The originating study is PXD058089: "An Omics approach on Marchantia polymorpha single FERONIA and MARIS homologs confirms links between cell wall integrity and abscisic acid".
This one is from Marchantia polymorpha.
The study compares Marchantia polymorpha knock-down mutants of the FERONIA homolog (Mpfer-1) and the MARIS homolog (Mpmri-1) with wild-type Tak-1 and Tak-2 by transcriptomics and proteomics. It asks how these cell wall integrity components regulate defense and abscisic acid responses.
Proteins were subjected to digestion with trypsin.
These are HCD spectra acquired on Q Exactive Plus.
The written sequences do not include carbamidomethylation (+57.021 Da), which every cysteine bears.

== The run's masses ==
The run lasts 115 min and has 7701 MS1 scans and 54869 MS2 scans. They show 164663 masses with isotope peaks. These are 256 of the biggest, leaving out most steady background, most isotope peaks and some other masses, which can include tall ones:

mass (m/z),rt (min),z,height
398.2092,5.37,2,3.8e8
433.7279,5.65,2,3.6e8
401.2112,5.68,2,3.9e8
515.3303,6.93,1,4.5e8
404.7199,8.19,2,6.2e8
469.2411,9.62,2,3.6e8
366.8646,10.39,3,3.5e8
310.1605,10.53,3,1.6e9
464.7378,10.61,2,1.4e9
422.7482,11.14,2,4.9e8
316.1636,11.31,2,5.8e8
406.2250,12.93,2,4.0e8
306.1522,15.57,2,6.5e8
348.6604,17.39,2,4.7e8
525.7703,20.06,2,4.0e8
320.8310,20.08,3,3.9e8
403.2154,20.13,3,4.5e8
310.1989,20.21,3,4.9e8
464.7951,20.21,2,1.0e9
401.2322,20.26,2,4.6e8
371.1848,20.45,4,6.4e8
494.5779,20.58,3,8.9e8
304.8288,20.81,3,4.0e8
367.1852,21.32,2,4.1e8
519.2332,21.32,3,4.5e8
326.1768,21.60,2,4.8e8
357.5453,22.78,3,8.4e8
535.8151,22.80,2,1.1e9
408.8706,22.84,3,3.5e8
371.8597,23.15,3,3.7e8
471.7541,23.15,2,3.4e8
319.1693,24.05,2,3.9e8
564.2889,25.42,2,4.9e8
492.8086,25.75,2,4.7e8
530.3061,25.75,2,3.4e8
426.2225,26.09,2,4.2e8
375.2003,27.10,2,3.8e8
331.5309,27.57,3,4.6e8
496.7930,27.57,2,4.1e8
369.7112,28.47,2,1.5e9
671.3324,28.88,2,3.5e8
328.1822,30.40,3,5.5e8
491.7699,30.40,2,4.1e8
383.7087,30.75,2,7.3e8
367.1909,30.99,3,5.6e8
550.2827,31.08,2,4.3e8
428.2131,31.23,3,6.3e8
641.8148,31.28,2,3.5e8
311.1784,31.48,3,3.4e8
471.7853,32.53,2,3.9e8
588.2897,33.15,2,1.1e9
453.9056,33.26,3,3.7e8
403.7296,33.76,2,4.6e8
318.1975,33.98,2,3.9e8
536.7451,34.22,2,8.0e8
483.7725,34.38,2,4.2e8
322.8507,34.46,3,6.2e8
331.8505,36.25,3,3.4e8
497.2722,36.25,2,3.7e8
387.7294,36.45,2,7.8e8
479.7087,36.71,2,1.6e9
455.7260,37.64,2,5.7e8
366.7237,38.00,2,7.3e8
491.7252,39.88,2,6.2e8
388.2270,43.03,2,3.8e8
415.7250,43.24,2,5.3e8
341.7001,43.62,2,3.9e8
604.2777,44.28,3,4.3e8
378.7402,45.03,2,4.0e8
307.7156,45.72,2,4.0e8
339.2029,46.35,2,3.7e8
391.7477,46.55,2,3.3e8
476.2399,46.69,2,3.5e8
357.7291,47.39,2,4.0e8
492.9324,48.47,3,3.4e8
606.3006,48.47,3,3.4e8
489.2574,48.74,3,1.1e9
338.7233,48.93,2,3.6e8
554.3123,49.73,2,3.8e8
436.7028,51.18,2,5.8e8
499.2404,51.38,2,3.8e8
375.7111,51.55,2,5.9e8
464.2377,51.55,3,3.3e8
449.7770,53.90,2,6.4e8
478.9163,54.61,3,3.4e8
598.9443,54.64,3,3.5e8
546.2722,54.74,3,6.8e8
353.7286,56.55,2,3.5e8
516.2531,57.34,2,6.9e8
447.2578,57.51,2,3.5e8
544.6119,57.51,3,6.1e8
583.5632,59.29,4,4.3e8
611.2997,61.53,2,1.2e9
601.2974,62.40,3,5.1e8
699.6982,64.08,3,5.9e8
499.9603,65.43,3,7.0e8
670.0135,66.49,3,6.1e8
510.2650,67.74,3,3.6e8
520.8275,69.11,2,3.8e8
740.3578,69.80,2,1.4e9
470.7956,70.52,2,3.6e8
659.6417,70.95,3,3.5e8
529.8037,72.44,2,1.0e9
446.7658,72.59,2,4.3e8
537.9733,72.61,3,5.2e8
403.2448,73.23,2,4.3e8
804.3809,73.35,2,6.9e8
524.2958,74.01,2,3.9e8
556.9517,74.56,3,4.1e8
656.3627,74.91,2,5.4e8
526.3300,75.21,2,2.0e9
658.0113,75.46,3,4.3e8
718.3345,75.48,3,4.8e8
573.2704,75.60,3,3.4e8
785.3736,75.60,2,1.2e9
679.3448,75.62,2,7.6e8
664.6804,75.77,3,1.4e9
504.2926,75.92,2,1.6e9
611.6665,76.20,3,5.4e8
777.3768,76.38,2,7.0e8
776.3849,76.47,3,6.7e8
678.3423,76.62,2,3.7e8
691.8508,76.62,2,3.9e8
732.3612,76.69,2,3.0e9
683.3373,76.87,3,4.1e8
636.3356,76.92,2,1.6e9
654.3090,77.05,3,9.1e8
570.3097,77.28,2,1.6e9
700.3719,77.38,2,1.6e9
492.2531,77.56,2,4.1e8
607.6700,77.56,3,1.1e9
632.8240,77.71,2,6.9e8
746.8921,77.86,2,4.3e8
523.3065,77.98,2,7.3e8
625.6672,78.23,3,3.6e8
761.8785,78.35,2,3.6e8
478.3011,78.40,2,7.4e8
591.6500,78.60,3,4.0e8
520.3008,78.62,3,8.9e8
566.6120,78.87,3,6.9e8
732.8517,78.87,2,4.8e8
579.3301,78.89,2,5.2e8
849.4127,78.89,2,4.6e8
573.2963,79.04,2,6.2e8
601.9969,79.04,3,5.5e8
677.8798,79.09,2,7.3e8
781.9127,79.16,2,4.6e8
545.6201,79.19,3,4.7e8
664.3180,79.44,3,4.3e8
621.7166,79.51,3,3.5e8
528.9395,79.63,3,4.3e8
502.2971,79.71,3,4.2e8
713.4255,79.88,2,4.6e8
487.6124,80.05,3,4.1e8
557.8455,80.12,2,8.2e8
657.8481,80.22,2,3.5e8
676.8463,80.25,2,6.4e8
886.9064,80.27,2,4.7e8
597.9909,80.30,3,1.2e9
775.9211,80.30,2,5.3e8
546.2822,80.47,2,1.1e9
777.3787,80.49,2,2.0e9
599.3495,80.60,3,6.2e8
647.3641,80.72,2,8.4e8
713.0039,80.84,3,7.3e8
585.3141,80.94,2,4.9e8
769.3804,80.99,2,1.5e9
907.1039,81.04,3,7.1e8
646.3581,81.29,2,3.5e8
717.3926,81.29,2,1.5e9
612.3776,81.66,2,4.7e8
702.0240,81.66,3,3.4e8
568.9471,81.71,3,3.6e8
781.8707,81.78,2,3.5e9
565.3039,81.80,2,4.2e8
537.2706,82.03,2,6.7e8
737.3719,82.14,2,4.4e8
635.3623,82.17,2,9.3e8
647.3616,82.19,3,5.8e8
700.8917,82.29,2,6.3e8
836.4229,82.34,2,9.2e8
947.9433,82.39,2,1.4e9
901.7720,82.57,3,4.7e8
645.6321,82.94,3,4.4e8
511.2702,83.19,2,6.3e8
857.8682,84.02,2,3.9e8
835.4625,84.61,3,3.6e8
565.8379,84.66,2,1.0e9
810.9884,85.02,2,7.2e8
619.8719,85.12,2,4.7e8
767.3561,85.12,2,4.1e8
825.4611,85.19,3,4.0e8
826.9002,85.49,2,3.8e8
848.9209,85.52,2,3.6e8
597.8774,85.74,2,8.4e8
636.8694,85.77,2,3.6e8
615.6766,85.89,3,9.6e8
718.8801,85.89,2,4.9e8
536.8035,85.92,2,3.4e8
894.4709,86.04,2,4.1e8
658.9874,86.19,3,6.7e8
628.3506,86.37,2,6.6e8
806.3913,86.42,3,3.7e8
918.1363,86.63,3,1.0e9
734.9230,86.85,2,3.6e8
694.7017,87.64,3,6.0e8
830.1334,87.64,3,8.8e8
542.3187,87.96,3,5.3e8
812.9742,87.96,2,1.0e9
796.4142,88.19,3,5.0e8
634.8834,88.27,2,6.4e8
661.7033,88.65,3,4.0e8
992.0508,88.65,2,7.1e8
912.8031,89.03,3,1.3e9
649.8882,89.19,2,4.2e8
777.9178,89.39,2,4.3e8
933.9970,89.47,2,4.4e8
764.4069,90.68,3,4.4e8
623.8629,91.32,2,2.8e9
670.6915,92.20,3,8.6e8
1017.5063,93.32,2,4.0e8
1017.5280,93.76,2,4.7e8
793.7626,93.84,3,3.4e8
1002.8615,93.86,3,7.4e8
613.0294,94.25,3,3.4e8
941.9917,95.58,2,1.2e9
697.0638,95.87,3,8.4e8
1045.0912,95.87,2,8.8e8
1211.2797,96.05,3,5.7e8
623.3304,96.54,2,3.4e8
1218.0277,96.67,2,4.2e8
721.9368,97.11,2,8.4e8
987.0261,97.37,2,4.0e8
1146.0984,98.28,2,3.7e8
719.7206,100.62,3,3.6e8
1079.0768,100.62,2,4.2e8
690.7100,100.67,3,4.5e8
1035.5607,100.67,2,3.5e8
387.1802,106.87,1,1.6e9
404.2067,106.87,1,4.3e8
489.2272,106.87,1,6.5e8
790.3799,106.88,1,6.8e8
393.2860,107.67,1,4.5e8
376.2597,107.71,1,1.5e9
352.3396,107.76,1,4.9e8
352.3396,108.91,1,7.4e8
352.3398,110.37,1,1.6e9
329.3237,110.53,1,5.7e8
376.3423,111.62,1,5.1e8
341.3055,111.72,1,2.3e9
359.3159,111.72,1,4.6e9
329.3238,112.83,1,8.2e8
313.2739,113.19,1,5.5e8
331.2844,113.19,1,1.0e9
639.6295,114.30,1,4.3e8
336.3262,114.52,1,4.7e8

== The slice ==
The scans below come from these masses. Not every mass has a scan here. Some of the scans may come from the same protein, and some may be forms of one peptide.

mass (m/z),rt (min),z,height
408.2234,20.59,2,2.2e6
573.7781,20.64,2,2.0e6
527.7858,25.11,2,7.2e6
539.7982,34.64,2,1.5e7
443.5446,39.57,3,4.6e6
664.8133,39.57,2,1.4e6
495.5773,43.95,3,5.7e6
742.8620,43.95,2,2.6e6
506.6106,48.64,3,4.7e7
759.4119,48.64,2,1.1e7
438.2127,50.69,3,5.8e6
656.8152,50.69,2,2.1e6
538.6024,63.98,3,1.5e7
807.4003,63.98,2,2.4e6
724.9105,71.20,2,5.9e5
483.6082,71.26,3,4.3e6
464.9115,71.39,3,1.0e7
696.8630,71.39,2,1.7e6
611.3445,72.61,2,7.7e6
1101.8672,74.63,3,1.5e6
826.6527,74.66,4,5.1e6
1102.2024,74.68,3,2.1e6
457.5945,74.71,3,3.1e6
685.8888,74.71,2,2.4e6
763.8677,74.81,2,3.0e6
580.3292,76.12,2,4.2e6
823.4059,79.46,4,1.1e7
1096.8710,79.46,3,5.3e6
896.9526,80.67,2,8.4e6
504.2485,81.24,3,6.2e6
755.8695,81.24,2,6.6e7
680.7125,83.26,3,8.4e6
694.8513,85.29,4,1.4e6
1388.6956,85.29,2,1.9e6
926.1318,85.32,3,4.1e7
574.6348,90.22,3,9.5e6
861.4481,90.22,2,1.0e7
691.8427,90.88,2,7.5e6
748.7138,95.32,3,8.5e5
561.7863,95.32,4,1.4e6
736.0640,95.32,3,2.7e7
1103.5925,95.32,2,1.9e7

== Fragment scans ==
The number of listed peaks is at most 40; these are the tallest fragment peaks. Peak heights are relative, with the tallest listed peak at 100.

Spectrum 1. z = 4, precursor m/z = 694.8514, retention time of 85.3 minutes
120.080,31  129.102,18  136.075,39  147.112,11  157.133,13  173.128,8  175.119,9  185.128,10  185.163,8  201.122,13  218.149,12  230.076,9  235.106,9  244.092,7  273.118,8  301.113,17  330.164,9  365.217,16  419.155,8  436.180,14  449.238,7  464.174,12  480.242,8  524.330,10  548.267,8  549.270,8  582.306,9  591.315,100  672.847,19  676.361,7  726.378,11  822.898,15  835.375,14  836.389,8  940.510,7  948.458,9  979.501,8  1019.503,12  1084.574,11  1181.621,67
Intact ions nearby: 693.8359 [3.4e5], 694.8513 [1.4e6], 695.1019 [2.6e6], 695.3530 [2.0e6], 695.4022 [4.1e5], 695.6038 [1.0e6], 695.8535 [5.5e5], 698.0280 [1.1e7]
Assignment: VTDGLYEGIAIGGDAYPGSTLSDHVLR, 90%
Protein: ATP citrate synthase (AXG93_1217s1090, A0A176VT24)
Peak annotations:
y11^2: 591.315
y11: 1181.621
imm Y: 136.075
y12^2: 672.847
int GGDA: 301.113
y16^2: 822.898
b8: 835.375
int IA-28: 157.133
b2: 201.122
b10: 1019.503
y6: 726.378
y10: 1084.574
int IA: 185.128
y4: 524.330
y11-18^2: 582.306
int AY: 235.106
int GGD: 230.076
y1: 175.119
b9: 948.458
a2: 173.128
int GDA: 244.092
y8: 940.510

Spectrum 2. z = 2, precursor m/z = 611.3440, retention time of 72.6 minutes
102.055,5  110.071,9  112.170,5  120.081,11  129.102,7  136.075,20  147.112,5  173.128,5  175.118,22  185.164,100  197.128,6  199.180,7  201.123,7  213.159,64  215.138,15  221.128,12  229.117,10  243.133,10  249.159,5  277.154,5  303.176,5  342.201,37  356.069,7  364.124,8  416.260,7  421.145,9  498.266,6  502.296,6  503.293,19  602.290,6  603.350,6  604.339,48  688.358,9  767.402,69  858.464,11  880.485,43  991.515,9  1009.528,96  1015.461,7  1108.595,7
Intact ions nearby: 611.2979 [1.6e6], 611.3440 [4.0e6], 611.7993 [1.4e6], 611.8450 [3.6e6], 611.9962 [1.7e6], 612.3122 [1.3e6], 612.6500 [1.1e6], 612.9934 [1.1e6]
Assignment: LVELYTSLQR, 99%
Protein: Uncharacterized protein (AXG93_1865s1270, A0A176WGR3)
Peak annotations:
a2: 185.164
y8: 1009.528
y6: 767.402
b2: 213.159
y5: 604.339
y7: 880.485
b3: 342.201
y1: 175.118
imm Y: 136.075
y4: 503.293
int EL-28: 215.138
int VE: 229.117
int EL: 243.133
y8-18: 991.515
int SL: 201.123
y9: 1108.595
y3: 416.260
y2: 303.176
int LY-28: 249.159
int SL-28: 173.128
int LY: 277.154
imm E: 102.055

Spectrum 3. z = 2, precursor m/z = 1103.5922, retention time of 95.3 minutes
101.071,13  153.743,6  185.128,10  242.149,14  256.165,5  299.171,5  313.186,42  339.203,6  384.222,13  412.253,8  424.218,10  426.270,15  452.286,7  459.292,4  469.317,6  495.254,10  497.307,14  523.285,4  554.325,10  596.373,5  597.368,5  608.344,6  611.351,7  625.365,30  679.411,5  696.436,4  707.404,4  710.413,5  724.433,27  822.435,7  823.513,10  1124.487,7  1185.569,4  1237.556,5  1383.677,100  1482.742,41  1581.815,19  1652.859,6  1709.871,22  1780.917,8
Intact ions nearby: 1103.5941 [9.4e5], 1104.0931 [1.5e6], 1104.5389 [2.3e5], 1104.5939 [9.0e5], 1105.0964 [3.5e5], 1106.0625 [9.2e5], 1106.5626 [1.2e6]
Assignment: ALQLAGAVVPTSFESFEQAIK, 99%
Protein: ATP citrate synthase (AXG93_1217s1090, A0A176VT24)
Peak annotations:
y12: 1383.677
b3: 313.186
y13: 1482.742
b7: 625.365
b8: 724.433
y16: 1709.871
y14: 1581.815
b4: 426.270
b5: 497.307
int LQ: 242.149
imm Q: 101.071
b6: 554.325
b2: 185.128
y17: 1780.917
y7: 822.435
y15: 1652.859
b7-17: 608.344
int AGAV: 299.171
a7: 597.368
y4: 459.292
y10: 1185.569
a8: 696.436
b8-17: 707.404

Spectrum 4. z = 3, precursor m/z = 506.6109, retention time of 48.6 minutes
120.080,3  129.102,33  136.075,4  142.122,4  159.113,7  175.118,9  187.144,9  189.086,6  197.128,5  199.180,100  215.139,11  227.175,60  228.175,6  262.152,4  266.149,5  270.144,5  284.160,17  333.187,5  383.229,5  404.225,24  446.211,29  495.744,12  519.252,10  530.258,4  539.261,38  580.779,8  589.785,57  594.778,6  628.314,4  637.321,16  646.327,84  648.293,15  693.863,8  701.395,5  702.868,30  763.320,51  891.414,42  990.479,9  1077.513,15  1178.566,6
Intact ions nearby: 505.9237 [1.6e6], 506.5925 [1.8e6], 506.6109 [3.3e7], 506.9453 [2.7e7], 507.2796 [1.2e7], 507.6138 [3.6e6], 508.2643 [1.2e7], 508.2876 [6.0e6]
Assignment: ILLTSVKDEDAASR, 99%
Protein: Uncharacterized protein (AXG93_1865s1270, A0A176WGR3)
Peak annotations:
a2: 199.180
y12^2: 646.327
b2: 227.175
y11^2: 589.785
y7: 763.320
y8: 891.414
y10^2: 539.261
y13^2: 702.868
y8^2: 446.211
y4: 404.225
y12-18^2: 637.321
y10: 1077.513
y6: 648.293
y9^2: 495.744
int LT: 215.139
y5: 519.252
y9: 990.479
y1: 175.118
int LT-28: 187.144
y11-18^2: 580.779
y13-18^2: 693.863
int TS: 189.086
y11: 1178.566
y3: 333.187
int LT-18: 197.128
y10-18^2: 530.258
y2: 262.152

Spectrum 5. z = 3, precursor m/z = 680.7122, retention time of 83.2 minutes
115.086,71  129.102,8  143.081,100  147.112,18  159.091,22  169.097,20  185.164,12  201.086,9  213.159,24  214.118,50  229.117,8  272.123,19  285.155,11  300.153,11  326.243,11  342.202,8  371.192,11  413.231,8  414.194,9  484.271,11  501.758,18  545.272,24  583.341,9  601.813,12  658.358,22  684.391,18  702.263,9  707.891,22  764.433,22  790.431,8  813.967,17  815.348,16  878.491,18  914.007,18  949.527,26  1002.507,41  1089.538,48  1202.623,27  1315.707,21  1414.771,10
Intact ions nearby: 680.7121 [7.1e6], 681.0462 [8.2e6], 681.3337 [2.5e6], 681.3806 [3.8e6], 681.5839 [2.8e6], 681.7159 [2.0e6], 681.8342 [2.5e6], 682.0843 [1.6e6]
Assignment: AAAAEVLVLLSPDSKEEAVK, 99%
Protein: Uncharacterized protein (AXG93_1865s1270, A0A176WGR3)
Peak annotations:
b2: 143.081
a2: 115.086
b3: 214.118
y10: 1089.538
y9: 1002.507
y11: 1202.623
y18^2: 949.527
int VL: 213.159
y10^2: 545.272
y12^2: 658.358
y13^2: 707.891
y14^2: 764.433
y12: 1315.707
int AAE: 272.123
y1: 147.112
y17^2: 914.007
y9^2: 501.758
y16^2: 878.491
y15^2: 813.967
int VL-28: 185.164
y11^2: 601.813
int AAEV: 371.192
int AEV: 300.153
int LVL: 326.243
b4: 285.155
y13: 1414.771
b5: 414.194
int AE: 201.086
y1-18: 129.102
int EVL: 342.202
y7: 790.431
int EV: 229.117

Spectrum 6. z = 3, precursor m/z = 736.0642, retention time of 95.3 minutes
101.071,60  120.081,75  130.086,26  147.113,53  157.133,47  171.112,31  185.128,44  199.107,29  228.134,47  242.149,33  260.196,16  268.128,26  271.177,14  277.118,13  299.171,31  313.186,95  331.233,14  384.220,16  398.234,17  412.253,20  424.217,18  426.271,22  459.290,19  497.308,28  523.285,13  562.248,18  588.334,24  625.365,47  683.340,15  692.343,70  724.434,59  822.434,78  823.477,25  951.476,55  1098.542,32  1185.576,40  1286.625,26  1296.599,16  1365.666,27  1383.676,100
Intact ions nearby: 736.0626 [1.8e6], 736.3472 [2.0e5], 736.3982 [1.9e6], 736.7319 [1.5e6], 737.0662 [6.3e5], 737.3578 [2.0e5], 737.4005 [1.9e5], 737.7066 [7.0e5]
The same neutral mass as scan 3, in a different charge state and at about the same time. Recurring here: scan 3's b4, b5, b7, b8, y4, y7, y10 and y12.
Assignment: ALQLAGAVVPTSFESFEQAIK, 99%
Protein: ATP citrate synthase (AXG93_1217s1090, A0A176VT24)
Peak annotations:
y12: 1383.676
b3: 313.186
y7: 822.434
imm F: 120.081
y12^2: 692.343
imm Q: 101.071
b8: 724.434
y8: 951.476
y1: 147.113
a2: 157.133
int GAV: 228.134
b7: 625.365
b2: 185.128
y10: 1185.576
int LQ: 242.149
y9: 1098.542
int AV: 171.112
int AGAV: 299.171
int PT: 199.107
b5: 497.308
y12-18: 1365.666
y1-17: 130.086
y11: 1286.625
y5: 588.334
b4: 426.271
y4: 459.290
int PTSFE: 562.248
y2: 260.196
y12-18^2: 683.340
y3: 331.233
int FE: 277.118

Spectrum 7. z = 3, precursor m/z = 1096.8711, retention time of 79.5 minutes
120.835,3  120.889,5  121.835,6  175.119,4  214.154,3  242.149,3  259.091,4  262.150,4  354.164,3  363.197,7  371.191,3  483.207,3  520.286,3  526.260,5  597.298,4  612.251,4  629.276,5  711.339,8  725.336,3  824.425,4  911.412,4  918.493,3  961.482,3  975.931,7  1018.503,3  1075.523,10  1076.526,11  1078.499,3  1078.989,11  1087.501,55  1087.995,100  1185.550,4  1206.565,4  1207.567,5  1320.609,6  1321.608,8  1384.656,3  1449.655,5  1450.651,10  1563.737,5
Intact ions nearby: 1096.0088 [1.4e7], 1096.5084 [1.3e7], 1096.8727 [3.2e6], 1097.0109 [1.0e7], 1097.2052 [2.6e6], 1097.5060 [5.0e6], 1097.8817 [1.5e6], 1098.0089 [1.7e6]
Assignment: none found

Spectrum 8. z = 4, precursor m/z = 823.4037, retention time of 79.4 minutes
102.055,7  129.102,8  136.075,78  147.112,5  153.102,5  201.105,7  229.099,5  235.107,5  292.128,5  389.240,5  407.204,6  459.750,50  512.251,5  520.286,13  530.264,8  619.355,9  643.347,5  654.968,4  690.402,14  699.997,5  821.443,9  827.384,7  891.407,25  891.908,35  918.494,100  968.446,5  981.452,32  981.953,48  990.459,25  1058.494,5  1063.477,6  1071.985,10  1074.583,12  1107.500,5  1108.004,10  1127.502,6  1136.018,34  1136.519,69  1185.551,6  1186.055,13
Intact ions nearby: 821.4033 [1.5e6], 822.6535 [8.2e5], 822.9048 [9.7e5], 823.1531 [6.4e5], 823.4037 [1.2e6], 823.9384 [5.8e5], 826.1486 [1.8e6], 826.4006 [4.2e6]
Assignment: APTHIVSTICDDRGEEPTYAGVPMSTIIEK isolated at M+3, 90%
Protein: ATP citrate synthase (AXG93_1217s1090, A0A176VT24)
Peak annotations:
y8: 918.494
imm Y: 136.075
b21^2 iso1: 1136.519
y8^2: 459.750
b18-17^2: 981.953
b16^2 iso1: 891.908
b21^2: 1136.018
b18-18^2: 981.452
b16^2: 891.407
b18^2: 990.459
y6: 690.402
b5: 520.286
b22^2 iso1: 1186.055
y10: 1074.583
b19^2: 1071.985
b20^2 iso1: 1108.004
y7: 821.443
b6: 619.355
int PMSTI: 530.264
y1-18: 129.102
int PM-28: 201.105
imm E: 102.055
b4: 407.204
b21-17^2: 1127.502
b19-17^2: 1063.477
b22^2: 1185.551
y3: 389.240
b20^2: 1107.500
int PMSTII: 643.347
int PM: 229.099
y1: 147.112
int YAG: 292.128
int YA: 235.107

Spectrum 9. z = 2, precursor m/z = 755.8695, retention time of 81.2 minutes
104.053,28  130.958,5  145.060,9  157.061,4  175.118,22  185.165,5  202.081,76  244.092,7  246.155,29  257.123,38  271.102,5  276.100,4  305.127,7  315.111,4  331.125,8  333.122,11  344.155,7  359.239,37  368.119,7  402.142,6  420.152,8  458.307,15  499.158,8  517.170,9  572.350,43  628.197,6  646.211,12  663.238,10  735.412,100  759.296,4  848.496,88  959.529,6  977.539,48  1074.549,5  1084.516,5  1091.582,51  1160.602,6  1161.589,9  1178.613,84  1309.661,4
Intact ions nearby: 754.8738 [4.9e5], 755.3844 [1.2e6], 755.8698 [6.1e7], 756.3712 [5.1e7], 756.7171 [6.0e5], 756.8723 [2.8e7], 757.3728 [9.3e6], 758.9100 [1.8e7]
Assignment: SGGMSNELYNVLAR, 99%
Protein: ATP citrate synthase (AXG93_1217s1090, A0A176VT24)
Peak annotations:
y6: 735.412
y7: 848.496
y10: 1178.613
b3: 202.081
y9: 1091.582
y8: 977.539
y5: 572.350
y3: 359.239
y2: 246.155
imm M: 104.053
y1: 175.118
y4: 458.307
b7-17: 646.211
b4: 333.122
b7: 663.238
b2: 145.060
y10-17: 1161.589
b6-17: 517.170
int SNE: 331.125
b5: 420.152
int NE: 244.092
a4: 305.127
y8-18: 959.529
b5-18: 402.142
y10-18: 1160.602
y9-17: 1074.549
b8-17: 759.296
int GMS: 276.100
b4-18: 315.111
y11: 1309.661

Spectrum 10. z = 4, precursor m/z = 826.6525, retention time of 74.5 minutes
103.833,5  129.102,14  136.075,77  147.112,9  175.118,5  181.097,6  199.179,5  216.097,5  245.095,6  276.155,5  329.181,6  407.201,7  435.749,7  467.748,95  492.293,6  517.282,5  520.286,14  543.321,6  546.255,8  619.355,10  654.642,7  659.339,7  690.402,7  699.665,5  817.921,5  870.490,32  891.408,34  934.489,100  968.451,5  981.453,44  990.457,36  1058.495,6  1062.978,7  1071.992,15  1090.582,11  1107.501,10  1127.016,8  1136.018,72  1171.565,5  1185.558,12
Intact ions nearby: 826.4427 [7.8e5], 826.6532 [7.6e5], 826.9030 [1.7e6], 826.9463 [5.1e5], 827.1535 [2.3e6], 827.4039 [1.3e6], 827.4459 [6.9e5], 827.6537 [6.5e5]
Assignment: APTHIVSTICDDRGEEPTYAGVPM(+15.99)STIIEK, 90%
Protein: ATP citrate synthase (AXG93_1217s1090, A0A176VT24)
Peak annotations:
y8: 934.489
y8^2: 467.748
imm Y: 136.075
b21^2: 1136.018
b18-18^2: 981.453
b18^2: 990.457
b16^2: 891.408
y8-64: 870.490
b19^2: 1071.992
b5: 520.286
y1-18: 129.102
b22^2: 1185.558
y10: 1090.582
b20^2: 1107.501
b6: 619.355
y1: 147.112
int PM(+15.99)STI: 546.255
b21-18^2: 1127.016
y6: 690.402
int PM(+15.99)STII: 659.339
y8-64^2: 435.749
b19-18^2: 1062.978
b4: 407.201
int PM(+15.99): 245.095
a5: 492.293
y9^2: 517.282
y2: 276.155

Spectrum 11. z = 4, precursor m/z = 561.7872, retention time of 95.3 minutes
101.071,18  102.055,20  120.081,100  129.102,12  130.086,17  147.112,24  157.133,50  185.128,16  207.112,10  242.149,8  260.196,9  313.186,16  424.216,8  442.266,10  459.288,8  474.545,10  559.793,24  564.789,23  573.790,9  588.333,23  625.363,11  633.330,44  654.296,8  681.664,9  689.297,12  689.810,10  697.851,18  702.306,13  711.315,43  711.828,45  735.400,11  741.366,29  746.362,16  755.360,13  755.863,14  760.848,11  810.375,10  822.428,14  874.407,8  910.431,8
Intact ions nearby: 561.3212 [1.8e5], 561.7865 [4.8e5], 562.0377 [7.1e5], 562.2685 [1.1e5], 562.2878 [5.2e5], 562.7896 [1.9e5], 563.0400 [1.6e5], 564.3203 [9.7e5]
Relative to scan 6, the neutral mass is about 37.95 Da heavier. Shared peaks include scan 6's b2, b3, b7, y1, y2, y4, y5 and y7. Shifted by that mass, divided by the ion's charge: scan 6's y12^2 to 711.315.
Assignment: ALQLAGAVVPTSFESFEQAIK with a calcium ion in place of two protons (+37.947 Da) (unlocalised), 90%
Protein: ATP citrate synthase (AXG93_1217s1090, A0A176VT24)
Peak annotations:
imm F: 120.081
a2: 157.133
y12^2: 711.315
y1: 147.112
y5: 588.333
imm E: 102.055
imm Q: 101.071
y1-17: 130.086
b2: 185.128
b3: 313.186
y7: 822.428
y12-18^2: 702.306
y1-18: 129.102
b7: 625.363
y13^2: 760.848
y6: 735.400
y14^2: 810.375
y4-17: 442.266
y2: 260.196
y4: 459.288
y16^2: 874.407
int LQ: 242.149

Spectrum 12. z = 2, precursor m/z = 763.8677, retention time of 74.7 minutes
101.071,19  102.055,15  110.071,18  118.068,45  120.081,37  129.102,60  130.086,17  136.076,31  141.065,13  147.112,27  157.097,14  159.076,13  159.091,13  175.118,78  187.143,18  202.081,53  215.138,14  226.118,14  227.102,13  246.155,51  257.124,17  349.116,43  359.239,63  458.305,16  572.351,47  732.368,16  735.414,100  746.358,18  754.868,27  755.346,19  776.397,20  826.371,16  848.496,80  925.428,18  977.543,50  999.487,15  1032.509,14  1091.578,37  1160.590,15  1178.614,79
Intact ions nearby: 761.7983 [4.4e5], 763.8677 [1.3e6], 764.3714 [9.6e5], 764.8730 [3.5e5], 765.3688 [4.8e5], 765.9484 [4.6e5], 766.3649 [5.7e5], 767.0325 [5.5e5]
Compared with scan 9, this peptide measures about 16.00 Da heavier. Recurring here: scan 9's y3, y4, y5, y6, y7, y8, y9 and y10. Shifted by that mass: that scan's b4 to 349.116.
Assignment: SGGM(+15.99)SNELYNVLAR, 99%
Protein: ATP citrate synthase (AXG93_1217s1090, A0A176VT24)
Peak annotations:
y6: 735.414
y7: 848.496
y10: 1178.614
y1: 175.118
y3: 359.239
b3: 202.081
y2: 246.155
y8: 977.543
y5: 572.351
b4: 349.116
y9: 1091.578
imm Y: 136.076
prec-18^2: 754.868
prec-17^2: 755.346
y4: 458.305
imm E: 102.055
y10-18: 1160.590

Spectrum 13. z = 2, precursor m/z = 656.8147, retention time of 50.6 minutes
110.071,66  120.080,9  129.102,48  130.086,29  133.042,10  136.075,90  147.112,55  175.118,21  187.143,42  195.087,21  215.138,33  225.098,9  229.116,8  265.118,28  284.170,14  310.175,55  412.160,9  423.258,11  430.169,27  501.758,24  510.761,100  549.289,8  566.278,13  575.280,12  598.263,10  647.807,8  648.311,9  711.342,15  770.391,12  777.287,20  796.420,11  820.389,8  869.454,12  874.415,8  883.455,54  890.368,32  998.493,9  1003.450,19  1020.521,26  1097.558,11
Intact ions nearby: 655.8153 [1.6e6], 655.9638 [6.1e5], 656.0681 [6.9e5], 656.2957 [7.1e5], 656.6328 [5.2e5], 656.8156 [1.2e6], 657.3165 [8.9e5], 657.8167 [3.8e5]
Assignment: YEHSEMLLYK, 99%
Protein: Uncharacterized protein (AXG93_1865s1270, A0A176WGR3)
Peak annotations:
y8^2: 510.761
imm Y: 136.075
imm H: 110.071
y2: 310.175
y1: 147.112
y7: 883.455
y1-18: 129.102
b7: 890.368
y1-17: 130.086
a2: 265.118
b3: 430.169
y8: 1020.521
y8-18^2: 501.758
b6: 777.287
b8: 1003.450
y9-18^2: 566.278
y9^2: 575.280
y6: 796.420
y3: 423.258
prec-18^2 iso1: 648.311
int HS: 225.098
b3-18: 412.160
prec-18^2: 647.807

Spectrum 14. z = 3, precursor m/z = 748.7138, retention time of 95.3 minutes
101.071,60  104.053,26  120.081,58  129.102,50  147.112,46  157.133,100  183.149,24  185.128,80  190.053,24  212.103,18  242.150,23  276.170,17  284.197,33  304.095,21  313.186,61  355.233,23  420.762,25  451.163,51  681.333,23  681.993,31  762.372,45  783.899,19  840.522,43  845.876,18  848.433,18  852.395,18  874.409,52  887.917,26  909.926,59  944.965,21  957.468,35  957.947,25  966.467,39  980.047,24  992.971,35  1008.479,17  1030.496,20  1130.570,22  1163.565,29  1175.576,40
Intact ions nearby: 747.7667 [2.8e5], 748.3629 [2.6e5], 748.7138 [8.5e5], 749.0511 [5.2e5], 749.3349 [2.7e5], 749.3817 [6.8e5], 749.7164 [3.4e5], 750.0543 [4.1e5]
Assignment: ALQLAGAVVPTSFESFEQAIK, carrying a calcium ion in place of two protons (+37.947 Da) at an undetermined site, 30% or something else, 70%
Protein: ATP citrate synthase (AXG93_1217s1090, A0A176VT24), if the peptide is right
Peak annotations:
a2: 157.133
b2: 185.128
b3: 313.186
imm Q: 101.071
y17^2: 909.926
imm F: 120.081
y16^2: 874.409
y1-18: 129.102
y1: 147.112
y18^2: 966.467
y18-18^2: 957.468
y18-17^2: 957.947
int LQL: 355.233
int LQ: 242.150
y19^2: 1030.496

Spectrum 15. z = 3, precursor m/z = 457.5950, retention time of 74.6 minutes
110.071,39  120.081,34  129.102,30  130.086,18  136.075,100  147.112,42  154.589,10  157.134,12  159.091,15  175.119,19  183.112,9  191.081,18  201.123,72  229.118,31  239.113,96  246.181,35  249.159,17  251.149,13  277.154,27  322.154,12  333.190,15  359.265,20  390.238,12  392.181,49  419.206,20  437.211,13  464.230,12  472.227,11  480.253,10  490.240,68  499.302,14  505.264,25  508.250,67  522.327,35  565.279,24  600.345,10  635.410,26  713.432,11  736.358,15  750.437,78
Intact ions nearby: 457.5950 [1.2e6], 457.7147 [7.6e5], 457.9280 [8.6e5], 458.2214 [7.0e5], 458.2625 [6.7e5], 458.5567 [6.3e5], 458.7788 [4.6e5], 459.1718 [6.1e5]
Assignment: HTPTAIDLYLVK, 99%
Protein: Uncharacterized protein (AXG93_1865s1270, A0A176WGR3)
Peak annotations:
imm Y: 136.075
b2: 239.113
y6: 750.437
int ID-28: 201.123
b5-18: 490.240
b5: 508.250
int DLY: 392.181
y1: 147.112
imm H: 110.071
y4: 522.327
y2: 246.181
int ID: 229.118
y1-18: 129.102
int LY: 277.154
y5: 635.410
int IDLY: 505.264
y3: 359.265
b4-18: 419.206
y1-17: 130.086
int LY-28: 249.159
b7: 736.358
b4: 437.211
int LYL: 390.238
a5: 480.253

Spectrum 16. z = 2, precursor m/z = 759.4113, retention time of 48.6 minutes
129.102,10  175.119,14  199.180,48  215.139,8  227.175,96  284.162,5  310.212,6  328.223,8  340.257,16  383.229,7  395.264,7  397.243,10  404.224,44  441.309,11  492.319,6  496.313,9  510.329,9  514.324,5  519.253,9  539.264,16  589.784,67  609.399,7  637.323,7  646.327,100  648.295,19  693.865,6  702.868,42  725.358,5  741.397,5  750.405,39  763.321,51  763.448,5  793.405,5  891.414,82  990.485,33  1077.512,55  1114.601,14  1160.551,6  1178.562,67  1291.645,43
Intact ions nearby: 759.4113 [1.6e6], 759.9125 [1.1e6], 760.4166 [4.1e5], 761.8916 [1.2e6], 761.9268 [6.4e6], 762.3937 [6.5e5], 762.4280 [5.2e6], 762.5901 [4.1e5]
Same neutral mass as scan 4, at another charge and at about the same time. Recurring here: that scan's y8, y9, y10, y10^2, y11, y11^2, y12^2 and y13^2.
Assignment: ILLTSVKDEDAASR, 99%
Protein: Uncharacterized protein (AXG93_1865s1270, A0A176WGR3)
Peak annotations:
y12^2: 646.327
b2: 227.175
y8: 891.414
y11: 1178.562
y11^2: 589.784
y10: 1077.512
y7: 763.321
a2: 199.180
y4: 404.224
y12: 1291.645
y13^2: 702.868
prec-18^2: 750.405
y9: 990.485
y6: 648.295
y10^2: 539.264
b3: 340.257
y1: 175.119
b10: 1114.601
b4: 441.309
y5: 519.253
b5-18: 510.329
int LT: 215.139
int LLT: 328.223
y12-18^2: 637.323
b6-18: 609.399
y11-18: 1160.551
y13-18^2: 693.865
int LLT-18: 310.212

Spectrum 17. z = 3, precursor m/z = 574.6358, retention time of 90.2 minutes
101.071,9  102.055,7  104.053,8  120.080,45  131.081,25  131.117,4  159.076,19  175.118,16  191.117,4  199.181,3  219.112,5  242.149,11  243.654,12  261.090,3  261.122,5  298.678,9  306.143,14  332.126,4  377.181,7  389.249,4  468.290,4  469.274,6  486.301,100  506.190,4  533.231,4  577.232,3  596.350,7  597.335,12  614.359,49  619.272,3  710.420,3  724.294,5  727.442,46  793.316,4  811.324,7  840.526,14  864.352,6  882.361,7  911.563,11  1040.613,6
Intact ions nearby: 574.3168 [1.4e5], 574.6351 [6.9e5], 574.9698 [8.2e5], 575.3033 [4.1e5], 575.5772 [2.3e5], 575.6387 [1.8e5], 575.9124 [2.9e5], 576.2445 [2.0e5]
Assignment: SAFASSMEALLQPTIR, 99%
Protein: ATP citrate synthase (AXG93_1217s1090, A0A176VT24)
Peak annotations:
y4: 486.301
y5: 614.359
y6: 727.442
imm F: 120.080
a2: 131.081
b2: 159.076
y1: 175.118
y7: 840.526
b3: 306.143
y4^2: 243.654
y5-17: 597.335
y8: 911.563
int LQ: 242.149
y5-18^2: 298.678
imm Q: 101.071
imm M: 104.053
y5-18: 596.350
b8: 811.324
b9: 882.361
imm E: 102.055
b4: 377.181
b9-18: 864.352
y4-17: 469.274
y9: 1040.613
int AF: 219.112
y3: 389.249
b6-18: 533.231
int AF-28: 191.117
b8-18: 793.316
int MEA: 332.126
y4-18: 468.290
int ME: 261.090
y6-17: 710.420

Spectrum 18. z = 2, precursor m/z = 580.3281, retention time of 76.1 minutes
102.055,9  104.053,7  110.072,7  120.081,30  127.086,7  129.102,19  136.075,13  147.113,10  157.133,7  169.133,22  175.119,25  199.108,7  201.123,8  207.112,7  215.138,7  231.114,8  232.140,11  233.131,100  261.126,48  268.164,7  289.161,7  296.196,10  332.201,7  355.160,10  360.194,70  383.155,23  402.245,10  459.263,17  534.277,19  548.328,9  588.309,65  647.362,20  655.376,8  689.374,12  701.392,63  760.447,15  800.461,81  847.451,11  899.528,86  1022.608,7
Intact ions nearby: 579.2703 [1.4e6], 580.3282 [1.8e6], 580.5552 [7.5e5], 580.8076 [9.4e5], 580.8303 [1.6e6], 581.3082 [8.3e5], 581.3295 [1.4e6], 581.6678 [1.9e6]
Assignment: M(+15.99)IVVLGELGGR, 99%
Protein: ATP citrate synthase (AXG93_1217s1090, A0A176VT24)
Peak annotations:
a2: 233.131
y9: 899.528
y8: 800.461
b3: 360.194
y6: 588.309
y7: 701.392
b2: 261.126
y1: 175.119
b4: 459.263
y2: 232.140
y4: 402.245
b3-64: 296.196
imm E: 102.055
prec-64^2: 548.328
a3: 332.201
imm M: 104.053
y3: 289.161

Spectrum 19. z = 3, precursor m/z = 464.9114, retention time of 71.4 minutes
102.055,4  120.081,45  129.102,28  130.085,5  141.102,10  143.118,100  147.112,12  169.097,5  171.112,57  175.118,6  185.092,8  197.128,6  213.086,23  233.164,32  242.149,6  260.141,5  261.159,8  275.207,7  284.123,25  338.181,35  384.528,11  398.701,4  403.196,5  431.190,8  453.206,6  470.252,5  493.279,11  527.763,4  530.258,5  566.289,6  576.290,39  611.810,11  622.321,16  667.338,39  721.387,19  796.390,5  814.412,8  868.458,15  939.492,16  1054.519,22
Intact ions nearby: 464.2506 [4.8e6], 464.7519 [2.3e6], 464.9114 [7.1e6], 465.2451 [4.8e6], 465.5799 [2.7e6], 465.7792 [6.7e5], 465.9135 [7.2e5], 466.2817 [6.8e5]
Assignment: GLAPDAFVESMKK, 99%
Protein: ATP citrate synthase (AXG93_1217s1090, A0A176VT24)
Peak annotations:
a2: 143.118
b2: 171.112
imm F: 120.081
y10^2: 576.290
y1-18: 129.102
int APD: 284.123
int PD: 213.086
y9: 1054.519
y6: 721.387
y8: 939.492
y5: 622.321
y7: 868.458
y1: 147.112
y4: 493.279
y10^3: 384.528
y11^2: 611.810
int AP-28: 141.102
int PDAF: 431.190
int PD-28: 185.092
y2: 275.207
b3: 242.149
int AP: 169.097
y1-17: 130.085
int PDAFV: 530.258
y8^2: 470.252
int MK: 260.141
y9^2: 527.763
imm E: 102.055
Further peaks fit a co-eluting peptide: LFTIDYR/2 at m/z 464.25, with y1 175.118, b2 261.159, y2 338.181, y3 453.206, y4 566.289, y5 667.338, y6 814.412

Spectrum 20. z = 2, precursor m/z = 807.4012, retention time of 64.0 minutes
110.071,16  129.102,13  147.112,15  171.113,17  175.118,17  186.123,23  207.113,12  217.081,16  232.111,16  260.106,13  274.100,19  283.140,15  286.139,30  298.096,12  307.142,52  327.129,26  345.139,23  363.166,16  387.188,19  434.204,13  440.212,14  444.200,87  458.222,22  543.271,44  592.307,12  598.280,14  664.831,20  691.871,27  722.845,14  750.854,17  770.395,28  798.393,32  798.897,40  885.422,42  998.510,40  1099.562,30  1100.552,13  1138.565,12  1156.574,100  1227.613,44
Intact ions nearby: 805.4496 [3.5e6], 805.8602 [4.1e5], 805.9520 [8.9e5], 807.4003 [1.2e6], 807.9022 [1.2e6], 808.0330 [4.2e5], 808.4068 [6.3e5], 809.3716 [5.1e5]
Assignment: IGDTAGTLDNIVHCK, 99%
Protein: ATP citrate synthase (AXG93_1217s1090, A0A176VT24)
Peak annotations:
y10: 1156.574
y3: 444.200
y2: 307.142
y11: 1227.613
y4: 543.271
y7: 885.422
prec-18^2 iso1: 798.897
y8: 998.510
prec-18^2: 798.393
y9: 1099.562
b3: 286.139
y6: 770.395
int GDTA: 345.139
b5: 458.222
y12^2: 664.831
b4: 387.188
int GDT: 274.100
b2: 171.113
y14^2: 750.854
imm H: 110.071
int DT: 217.081
y1: 147.112
b5-18: 440.212
b7-18: 598.280
y7-18^2: 434.204
y1-18: 129.102
int HC: 298.096
y10-18: 1138.565

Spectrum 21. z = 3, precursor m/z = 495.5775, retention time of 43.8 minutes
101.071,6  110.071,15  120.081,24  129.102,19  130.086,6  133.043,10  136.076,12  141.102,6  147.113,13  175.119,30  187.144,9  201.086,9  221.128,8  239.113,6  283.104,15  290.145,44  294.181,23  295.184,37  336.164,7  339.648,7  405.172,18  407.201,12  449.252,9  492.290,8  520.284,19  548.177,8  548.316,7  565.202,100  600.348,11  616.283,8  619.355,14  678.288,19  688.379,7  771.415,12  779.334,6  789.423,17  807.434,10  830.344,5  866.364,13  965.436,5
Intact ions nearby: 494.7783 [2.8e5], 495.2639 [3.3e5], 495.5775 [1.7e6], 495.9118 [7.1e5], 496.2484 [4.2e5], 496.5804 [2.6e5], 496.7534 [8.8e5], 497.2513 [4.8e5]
Relative to scan 10, this peptide measures about 1818.87 Da lighter. The peaks in common include that scan's b4, b5 and b6.
Assignment: APTHIVSTICDDR, 99%
Protein: ATP citrate synthase (AXG93_1217s1090, A0A176VT24)
Peak annotations:
y4: 565.202
y2: 290.145
y1: 175.119
b5: 520.284
y5: 678.288
y3: 405.172
b8-18: 789.423
y4^2: 283.104
imm H: 110.071
b6: 619.355
y7: 866.364
b4: 407.201
b8: 807.434
imm C(cam): 133.043
int PTHI: 449.252
y4-17: 548.177
a5: 492.290
int PTH: 336.164
int PTHIV: 548.316
y5^2: 339.648
b7-18: 688.379
a2: 141.102
int TH: 239.113
y6: 779.334
y8: 965.436

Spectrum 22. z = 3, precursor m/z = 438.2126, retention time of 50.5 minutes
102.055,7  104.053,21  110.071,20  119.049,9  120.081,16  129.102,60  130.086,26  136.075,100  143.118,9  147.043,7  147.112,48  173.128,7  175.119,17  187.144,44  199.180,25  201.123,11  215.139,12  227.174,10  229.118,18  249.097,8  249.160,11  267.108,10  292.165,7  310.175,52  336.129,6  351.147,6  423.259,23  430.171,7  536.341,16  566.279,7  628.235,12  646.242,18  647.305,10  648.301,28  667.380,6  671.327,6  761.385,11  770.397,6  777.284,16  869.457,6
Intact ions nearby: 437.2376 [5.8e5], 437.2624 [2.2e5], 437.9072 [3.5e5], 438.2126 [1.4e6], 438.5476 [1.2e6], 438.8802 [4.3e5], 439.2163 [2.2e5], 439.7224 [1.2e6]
Same neutral mass as scan 13, in a different charge state and at about the same time. The peaks in common include scan 13's b3, b6, y1, y2 and y3.
Assignment: YEHSEMLLYK, 99%
Protein: Uncharacterized protein (AXG93_1865s1270, A0A176WGR3)
Peak annotations:
imm Y: 136.075
y1-18: 129.102
y2: 310.175
y1: 147.112
y1-17: 130.086
int LL-28: 199.180
y3: 423.259
imm M: 104.053
imm H: 110.071
b5: 646.242
y4: 536.341
b6: 777.284
b5-18: 628.235
int LL: 227.174
int EH: 267.108
int EH-18: 249.097
b3: 430.171
imm E: 102.055
y2-18: 292.165
y9-18^2: 566.279
y5: 667.380

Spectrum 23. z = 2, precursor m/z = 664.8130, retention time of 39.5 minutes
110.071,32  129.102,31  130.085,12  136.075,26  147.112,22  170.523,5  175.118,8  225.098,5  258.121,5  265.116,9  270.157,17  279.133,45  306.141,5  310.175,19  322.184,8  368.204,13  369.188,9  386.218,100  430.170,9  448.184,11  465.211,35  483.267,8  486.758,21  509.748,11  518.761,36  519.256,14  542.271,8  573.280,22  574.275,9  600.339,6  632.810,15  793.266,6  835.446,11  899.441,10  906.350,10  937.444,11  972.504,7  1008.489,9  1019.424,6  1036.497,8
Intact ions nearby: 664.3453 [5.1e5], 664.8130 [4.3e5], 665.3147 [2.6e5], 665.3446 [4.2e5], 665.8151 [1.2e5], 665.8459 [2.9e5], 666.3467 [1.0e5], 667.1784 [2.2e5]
Against scan 22, this peptide measures about 16.00 Da heavier. Recurring here: scan 22's b3, y1 and y2. Moved by the same mass: that scan's b6 to 793.266.
Assignment: YEHSEM(+15.99)LLYK, 99%
Protein: Uncharacterized protein (AXG93_1865s1270, A0A176WGR3)
Peak annotations:
y8^2: 518.761
imm H: 110.071
y1-18: 129.102
imm Y: 136.075
y1: 147.112
y8-64^2: 486.758
y2: 310.175
prec-64^2: 632.810
y1-17: 130.085
y7-64: 835.446
y8-18^2: 509.748
b7: 906.350
y7: 899.441
a2: 265.116
b3: 430.170
y9-18^2: 574.275
y8: 1036.497
y8-64: 972.504
b6: 793.266
b8: 1019.424

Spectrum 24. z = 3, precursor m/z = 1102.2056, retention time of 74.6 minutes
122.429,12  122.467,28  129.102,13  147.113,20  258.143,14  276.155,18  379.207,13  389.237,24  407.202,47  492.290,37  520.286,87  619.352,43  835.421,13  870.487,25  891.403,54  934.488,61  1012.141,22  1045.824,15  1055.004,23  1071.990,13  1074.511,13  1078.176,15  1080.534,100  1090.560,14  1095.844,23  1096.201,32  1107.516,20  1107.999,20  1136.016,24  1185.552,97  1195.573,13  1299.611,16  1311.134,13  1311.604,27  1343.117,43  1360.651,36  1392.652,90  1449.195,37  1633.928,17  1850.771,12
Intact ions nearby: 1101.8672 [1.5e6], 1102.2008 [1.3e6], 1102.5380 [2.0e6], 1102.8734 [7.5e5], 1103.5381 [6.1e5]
Assignment: APTHIVSTICDDRGEEPTYAGVPM(+15.99)STIIEK isolated at M+1, 85% or something else, 15%
Protein: ATP citrate synthase (AXG93_1217s1090, A0A176VT24)
Peak annotations:
b10: 1080.534
b22^2: 1185.552
y25^2: 1392.652
b5: 520.286
y8: 934.488
b16^2: 891.403
b4: 407.202
y24^2: 1343.117
b6: 619.352
y26^2: 1449.195
a5: 492.290
y25-64^2: 1360.651
y8-64: 870.487
y3: 389.237
b21^2: 1136.016
y19^2: 1055.004
y1: 147.113
b20^2: 1107.516
y2: 276.155
y23^2: 1299.611
y2-18: 258.143
b11: 1195.573
b19^2: 1071.990
y1-18: 129.102
a4: 379.207

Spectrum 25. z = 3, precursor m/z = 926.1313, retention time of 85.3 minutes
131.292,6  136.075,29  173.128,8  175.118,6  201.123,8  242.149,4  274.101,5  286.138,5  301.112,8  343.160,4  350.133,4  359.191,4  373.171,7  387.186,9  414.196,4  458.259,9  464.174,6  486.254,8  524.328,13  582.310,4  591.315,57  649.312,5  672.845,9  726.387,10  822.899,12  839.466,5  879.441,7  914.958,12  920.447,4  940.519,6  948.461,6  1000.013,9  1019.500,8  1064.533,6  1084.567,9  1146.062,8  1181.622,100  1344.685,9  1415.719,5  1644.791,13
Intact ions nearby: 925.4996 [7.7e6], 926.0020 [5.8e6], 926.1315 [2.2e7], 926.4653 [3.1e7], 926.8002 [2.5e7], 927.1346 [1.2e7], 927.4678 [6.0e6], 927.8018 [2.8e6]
The same neutral mass as scan 1, at another charge and at about the same time. Recurring here: scan 1's y4, y6, y8, y10, y11, y11^2, y12^2 and y16^2.
Assignment: VTDGLYEGIAIGGDAYPGSTLSDHVLR, 99%
Protein: ATP citrate synthase (AXG93_1217s1090, A0A176VT24)
Peak annotations:
y11: 1181.622
y11^2: 591.315
imm Y: 136.075
y4: 524.328
y16: 1644.791
y18^2: 914.958
y16^2: 822.899
y6: 726.387
y12: 1344.685
y20^2: 1000.013
y12^2: 672.845
a5: 458.259
int TDGL: 387.186
y10: 1084.567
b5: 486.254
int GGDA: 301.112
b2: 201.123
a2: 173.128
b10: 1019.500
y22^2: 1146.062
b4: 373.171
y17^2: 879.441
b9: 948.461
y21^2: 1064.533
y8: 940.519
y1: 175.118
int DGL: 286.138
int TDG: 274.101
y7: 839.466
y13: 1415.719
b6: 649.312
int YEG: 350.133
prec-17^3: 920.447
y11-18^2: 582.310
int GIA: 242.149
int IGGD: 343.160
int GSTL: 359.191

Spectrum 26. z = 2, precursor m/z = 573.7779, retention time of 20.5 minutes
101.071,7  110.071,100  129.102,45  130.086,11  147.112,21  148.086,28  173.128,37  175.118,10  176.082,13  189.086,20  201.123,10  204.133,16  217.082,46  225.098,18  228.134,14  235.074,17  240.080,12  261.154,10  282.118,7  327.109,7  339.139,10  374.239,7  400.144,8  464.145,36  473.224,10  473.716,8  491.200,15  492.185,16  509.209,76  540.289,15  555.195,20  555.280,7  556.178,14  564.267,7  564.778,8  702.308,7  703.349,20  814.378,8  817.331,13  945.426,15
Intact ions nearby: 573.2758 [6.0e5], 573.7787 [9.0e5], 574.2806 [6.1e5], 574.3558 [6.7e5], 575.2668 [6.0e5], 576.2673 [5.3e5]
Assignment: unassigned

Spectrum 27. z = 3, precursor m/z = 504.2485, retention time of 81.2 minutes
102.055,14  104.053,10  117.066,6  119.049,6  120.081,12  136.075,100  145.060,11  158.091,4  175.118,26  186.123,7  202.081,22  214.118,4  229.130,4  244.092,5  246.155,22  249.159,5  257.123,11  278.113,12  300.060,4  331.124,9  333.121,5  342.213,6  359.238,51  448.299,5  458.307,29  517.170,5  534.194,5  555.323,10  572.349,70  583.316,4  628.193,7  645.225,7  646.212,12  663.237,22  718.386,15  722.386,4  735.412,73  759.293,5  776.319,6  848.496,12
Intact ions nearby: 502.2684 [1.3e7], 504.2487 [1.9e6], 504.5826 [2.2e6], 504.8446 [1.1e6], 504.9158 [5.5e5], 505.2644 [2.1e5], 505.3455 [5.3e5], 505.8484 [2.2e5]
The same neutral mass as scan 9, at another charge and at about the same time. Shared peaks include that scan's b7, y1, y2, y3, y4, y5, y6 and y7.
Assignment: SGGMSNELYNVLAR, 99%
Protein: ATP citrate synthase (AXG93_1217s1090, A0A176VT24)
Peak annotations:
imm Y: 136.075
y6: 735.412
y5: 572.349
y3: 359.238
y4: 458.307
y1: 175.118
b3: 202.081
y2: 246.155
b7: 663.237
y6-17: 718.386
imm E: 102.055
int YN: 278.113
b7-17: 646.212
y7: 848.496
b2: 145.060
imm M: 104.053
y5-17: 555.323
int SNE: 331.124
b7-18: 645.225
int NV-28: 186.123
a2: 117.066
b8: 776.319
y3-17: 342.213
b6: 534.194
int NE: 244.092
b4: 333.121
b8-17: 759.293
b6-17: 517.170
y2-17: 229.130
y1-17: 158.091
int NV: 214.118

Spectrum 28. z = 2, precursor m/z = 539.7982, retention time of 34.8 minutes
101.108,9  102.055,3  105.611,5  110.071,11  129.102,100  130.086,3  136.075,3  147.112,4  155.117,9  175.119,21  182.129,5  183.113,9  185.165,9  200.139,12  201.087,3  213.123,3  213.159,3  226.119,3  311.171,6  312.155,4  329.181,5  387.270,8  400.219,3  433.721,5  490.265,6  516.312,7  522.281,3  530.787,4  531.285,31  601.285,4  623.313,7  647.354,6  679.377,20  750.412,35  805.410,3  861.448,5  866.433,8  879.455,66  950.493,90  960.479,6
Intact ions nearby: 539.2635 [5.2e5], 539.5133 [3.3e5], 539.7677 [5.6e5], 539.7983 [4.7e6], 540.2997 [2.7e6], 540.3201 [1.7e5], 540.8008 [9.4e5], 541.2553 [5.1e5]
Assignment: KAEAYELVR, 99%
Protein: Uncharacterized protein (AXG93_1865s1270, A0A176WGR3)
Peak annotations:
y8: 950.493
y7: 879.455
y6: 750.412
prec-17^2: 531.285
y1: 175.119
y5: 679.377
b2: 200.139
b2-17: 183.113
a1: 101.108
int LV-28: 185.165
y3: 387.270
y4: 516.312
b3-18: 311.171
b3: 329.181
y7-18: 861.448
b2-18: 182.129
prec-18^2: 530.787
b3-17: 312.155
int LV: 213.159
int AE: 201.087
b4: 400.219
imm Y: 136.075
b7: 805.410
imm E: 102.055

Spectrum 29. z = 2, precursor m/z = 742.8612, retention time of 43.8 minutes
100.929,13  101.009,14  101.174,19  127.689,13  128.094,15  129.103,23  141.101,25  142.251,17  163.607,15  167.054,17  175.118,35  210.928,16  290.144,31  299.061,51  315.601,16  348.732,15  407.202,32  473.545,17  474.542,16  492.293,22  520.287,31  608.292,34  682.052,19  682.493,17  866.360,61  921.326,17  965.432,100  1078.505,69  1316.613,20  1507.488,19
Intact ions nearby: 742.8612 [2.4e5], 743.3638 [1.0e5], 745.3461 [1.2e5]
The same neutral mass as scan 21, in a different charge state and at about the same time. Shared peaks include scan 21's b4, b5, y1, y2, y7 and y8.
Assignment: APTHIVSTICDDR, 99%
Protein: ATP citrate synthase (AXG93_1217s1090, A0A176VT24)
Peak annotations:
y8: 965.432
y9: 1078.505
y7: 866.360
y1: 175.118
y10^2: 608.292
b4: 407.202
y2: 290.144
b5: 520.287
a2: 141.101
a5: 492.293
y11: 1316.613

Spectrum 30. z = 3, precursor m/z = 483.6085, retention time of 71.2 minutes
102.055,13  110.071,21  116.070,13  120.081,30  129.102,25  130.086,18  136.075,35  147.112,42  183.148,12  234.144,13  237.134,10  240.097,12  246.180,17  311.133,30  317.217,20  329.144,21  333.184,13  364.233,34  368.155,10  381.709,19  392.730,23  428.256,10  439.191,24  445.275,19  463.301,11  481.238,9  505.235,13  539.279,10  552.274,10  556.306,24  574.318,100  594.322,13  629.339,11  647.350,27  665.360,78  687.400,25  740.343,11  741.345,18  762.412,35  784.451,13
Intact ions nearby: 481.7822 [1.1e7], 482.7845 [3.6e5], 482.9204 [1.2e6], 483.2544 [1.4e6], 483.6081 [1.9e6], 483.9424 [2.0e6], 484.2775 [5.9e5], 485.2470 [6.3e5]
Assignment: LLHVSDPLEQAVK, 99%
Protein: Uncharacterized protein (AXG93_1865s1270, A0A176WGR3)
Peak annotations:
y5: 574.318
b6: 665.360
y1: 147.112
b7: 762.412
b3: 364.233
int EQA-18: 311.133
b6-18: 647.350
y1-18: 129.102
y6: 687.400
y5-18: 556.306
int HVSD: 439.191
y7^2: 392.730
imm H: 110.071
int EQA: 329.144
y3: 317.217
b7^2: 381.709
y4: 445.275
y1-17: 130.086
y2: 246.180
imm E: 102.055
y7: 784.451
b6^2: 333.184
b4: 463.301
int HV: 237.134
int PLEQA: 539.279

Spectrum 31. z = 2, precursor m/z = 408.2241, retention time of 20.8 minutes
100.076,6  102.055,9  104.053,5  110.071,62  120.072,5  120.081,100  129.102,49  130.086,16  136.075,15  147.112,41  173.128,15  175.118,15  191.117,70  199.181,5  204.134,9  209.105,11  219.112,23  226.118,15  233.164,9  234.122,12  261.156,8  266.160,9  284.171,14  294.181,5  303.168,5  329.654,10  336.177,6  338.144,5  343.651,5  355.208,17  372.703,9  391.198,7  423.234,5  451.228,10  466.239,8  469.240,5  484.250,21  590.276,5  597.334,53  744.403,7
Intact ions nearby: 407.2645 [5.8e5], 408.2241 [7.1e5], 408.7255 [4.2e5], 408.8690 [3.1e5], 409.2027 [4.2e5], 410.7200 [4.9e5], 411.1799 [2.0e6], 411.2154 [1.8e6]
Assignment: AFLEAHK, 99%
Protein: Uncharacterized protein (AXG93_1865s1270, A0A176WGR3)
Peak annotations:
imm F: 120.081
a2: 191.117
imm H: 110.071
y5: 597.334
y1-18: 129.102
y1: 147.112
b2: 219.112
y4: 484.250
y3: 355.208
y1-17: 130.086
y2: 284.171
int AH: 209.105
int LEAH: 451.228
imm E: 102.055
y2-18: 266.160
y6^2: 372.703
y4-18: 466.239
y6: 744.403
int EAH: 338.144

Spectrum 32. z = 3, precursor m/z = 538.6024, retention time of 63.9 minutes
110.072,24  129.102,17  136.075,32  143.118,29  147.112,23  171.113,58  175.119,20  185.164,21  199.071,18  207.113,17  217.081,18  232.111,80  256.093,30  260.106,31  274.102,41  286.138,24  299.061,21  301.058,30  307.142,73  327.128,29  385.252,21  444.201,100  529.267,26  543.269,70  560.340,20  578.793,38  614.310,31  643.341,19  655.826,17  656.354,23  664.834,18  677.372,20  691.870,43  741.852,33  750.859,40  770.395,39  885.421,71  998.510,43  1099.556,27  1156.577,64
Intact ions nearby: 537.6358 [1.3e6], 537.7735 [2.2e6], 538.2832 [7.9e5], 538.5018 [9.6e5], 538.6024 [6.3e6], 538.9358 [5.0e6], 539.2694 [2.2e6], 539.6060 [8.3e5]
Same neutral mass as scan 20, at another charge and at about the same time. The peaks in common include scan 20's y4, y6, y7, y8, y9, y10, y12^2 and y14^2.
Assignment: IGDTAGTLDNIVHCK, 99%
Protein: ATP citrate synthase (AXG93_1217s1090, A0A176VT24)
Peak annotations:
y3: 444.201
y2: 307.142
y7: 885.421
y4: 543.269
y10: 1156.577
b2: 171.113
y8: 998.510
int GDT: 274.102
y14^2: 750.859
y6: 770.395
y10^2: 578.793
y14-18^2: 741.852
y11^2: 614.310
int GDT-18: 256.093
a2: 143.118
y9: 1099.556
imm H: 110.072
b3: 286.138
y5: 656.354
y1: 147.112
y12^2: 664.834
int DT: 217.081
int DT-18: 199.071
y1-18: 129.102
y12-18^2: 655.826

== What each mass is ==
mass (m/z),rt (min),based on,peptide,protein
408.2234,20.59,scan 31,AFLEAHK,Uncharacterized protein (A0A176WGR3)
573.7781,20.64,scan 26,unknown,-
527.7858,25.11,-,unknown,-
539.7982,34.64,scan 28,KAEAYELVR,Uncharacterized protein (A0A176WGR3)
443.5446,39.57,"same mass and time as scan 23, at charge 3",YEHSEM(+15.99)LLYK,Uncharacterized protein (A0A176WGR3)
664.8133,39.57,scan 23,YEHSEM(+15.99)LLYK,Uncharacterized protein (A0A176WGR3)
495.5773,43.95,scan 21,APTHIVSTICDDR,ATP citrate synthase (A0A176VT24)
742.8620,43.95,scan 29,APTHIVSTICDDR,ATP citrate synthase (A0A176VT24)
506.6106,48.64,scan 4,ILLTSVKDEDAASR,Uncharacterized protein (A0A176WGR3)
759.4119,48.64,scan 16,ILLTSVKDEDAASR,Uncharacterized protein (A0A176WGR3)
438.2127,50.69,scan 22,YEHSEMLLYK,Uncharacterized protein (A0A176WGR3)
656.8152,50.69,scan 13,YEHSEMLLYK,Uncharacterized protein (A0A176WGR3)
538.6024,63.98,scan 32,IGDTAGTLDNIVHCK,ATP citrate synthase (A0A176VT24)
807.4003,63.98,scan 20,IGDTAGTLDNIVHCK,ATP citrate synthase (A0A176VT24)
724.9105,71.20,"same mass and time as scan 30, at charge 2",LLHVSDPLEQAVK,Uncharacterized protein (A0A176WGR3)
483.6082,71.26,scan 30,LLHVSDPLEQAVK,Uncharacterized protein (A0A176WGR3)
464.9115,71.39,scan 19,GLAPDAFVESMKK,ATP citrate synthase (A0A176VT24)
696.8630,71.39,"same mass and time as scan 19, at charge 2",GLAPDAFVESMKK,ATP citrate synthase (A0A176VT24)
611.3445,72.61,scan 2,LVELYTSLQR,Uncharacterized protein (A0A176WGR3)
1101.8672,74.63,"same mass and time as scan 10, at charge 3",APTHIVSTICDDRGEEPTYAGVPM(+15.99)STIIEK,ATP citrate synthase (A0A176VT24)
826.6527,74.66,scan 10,APTHIVSTICDDRGEEPTYAGVPM(+15.99)STIIEK,ATP citrate synthase (A0A176VT24)
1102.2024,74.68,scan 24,APTHIVSTICDDRGEEPTYAGVPM(+15.99)STIIEK isolated at M+1,ATP citrate synthase (A0A176VT24)
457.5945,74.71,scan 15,HTPTAIDLYLVK,Uncharacterized protein (A0A176WGR3)
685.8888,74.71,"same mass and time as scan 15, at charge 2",HTPTAIDLYLVK,Uncharacterized protein (A0A176WGR3)
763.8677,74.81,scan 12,SGGM(+15.99)SNELYNVLAR,ATP citrate synthase (A0A176VT24)
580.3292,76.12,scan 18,M(+15.99)IVVLGELGGR,ATP citrate synthase (A0A176VT24)
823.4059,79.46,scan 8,APTHIVSTICDDRGEEPTYAGVPMSTIIEK isolated at M+3,ATP citrate synthase (A0A176VT24)
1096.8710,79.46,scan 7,unknown,-
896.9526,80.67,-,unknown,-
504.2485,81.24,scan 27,SGGMSNELYNVLAR,ATP citrate synthase (A0A176VT24)
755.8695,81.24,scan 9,SGGMSNELYNVLAR,ATP citrate synthase (A0A176VT24)
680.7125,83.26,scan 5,AAAAEVLVLLSPDSKEEAVK,Uncharacterized protein (A0A176WGR3)
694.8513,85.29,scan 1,VTDGLYEGIAIGGDAYPGSTLSDHVLR,ATP citrate synthase (A0A176VT24)
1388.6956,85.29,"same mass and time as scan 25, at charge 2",VTDGLYEGIAIGGDAYPGSTLSDHVLR,ATP citrate synthase (A0A176VT24)
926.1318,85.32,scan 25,VTDGLYEGIAIGGDAYPGSTLSDHVLR,ATP citrate synthase (A0A176VT24)
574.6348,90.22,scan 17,SAFASSMEALLQPTIR,ATP citrate synthase (A0A176VT24)
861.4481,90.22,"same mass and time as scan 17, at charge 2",SAFASSMEALLQPTIR,ATP citrate synthase (A0A176VT24)
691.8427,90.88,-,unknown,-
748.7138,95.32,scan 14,ALQLAGAVVPTSFESFEQAIK + a calcium ion in place of two protons (+37.947 Da) (site open) (only a guess),"ATP citrate synthase (A0A176VT24), if the peptide is right"
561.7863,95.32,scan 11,ALQLAGAVVPTSFESFEQAIK with a calcium ion in place of two protons (+37.947 Da); the site is not settled,ATP citrate synthase (A0A176VT24)
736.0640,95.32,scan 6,ALQLAGAVVPTSFESFEQAIK,ATP citrate synthase (A0A176VT24)
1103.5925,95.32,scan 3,ALQLAGAVVPTSFESFEQAIK,ATP citrate synthase (A0A176VT24)

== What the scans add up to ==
- Scans 1, 3, 6, 8, 9, 10, 11, 12, 17, 18, 19, 20, 21, 24, 25, 27, 29 and 32: 9 peptides of ATP citrate synthase (AXG93_1217s1090, A0A176VT24). These scans cover residues 90-105, 149-163, 176-216, 225-235, 291-311, 349-378 and 466-478 of its 648 residues. Scan 14 may belong here too.
- Scans 2, 4, 5, 13, 15, 16, 22, 23, 28, 30 and 31: 8 peptides of Uncharacterized protein (AXG93_1865s1270, A0A176WGR3). These scans cover residues 118-126, 253-262, 352-361, 477-488, 721-733, 832-838, 845-864 and 898-911 of its 952 residues.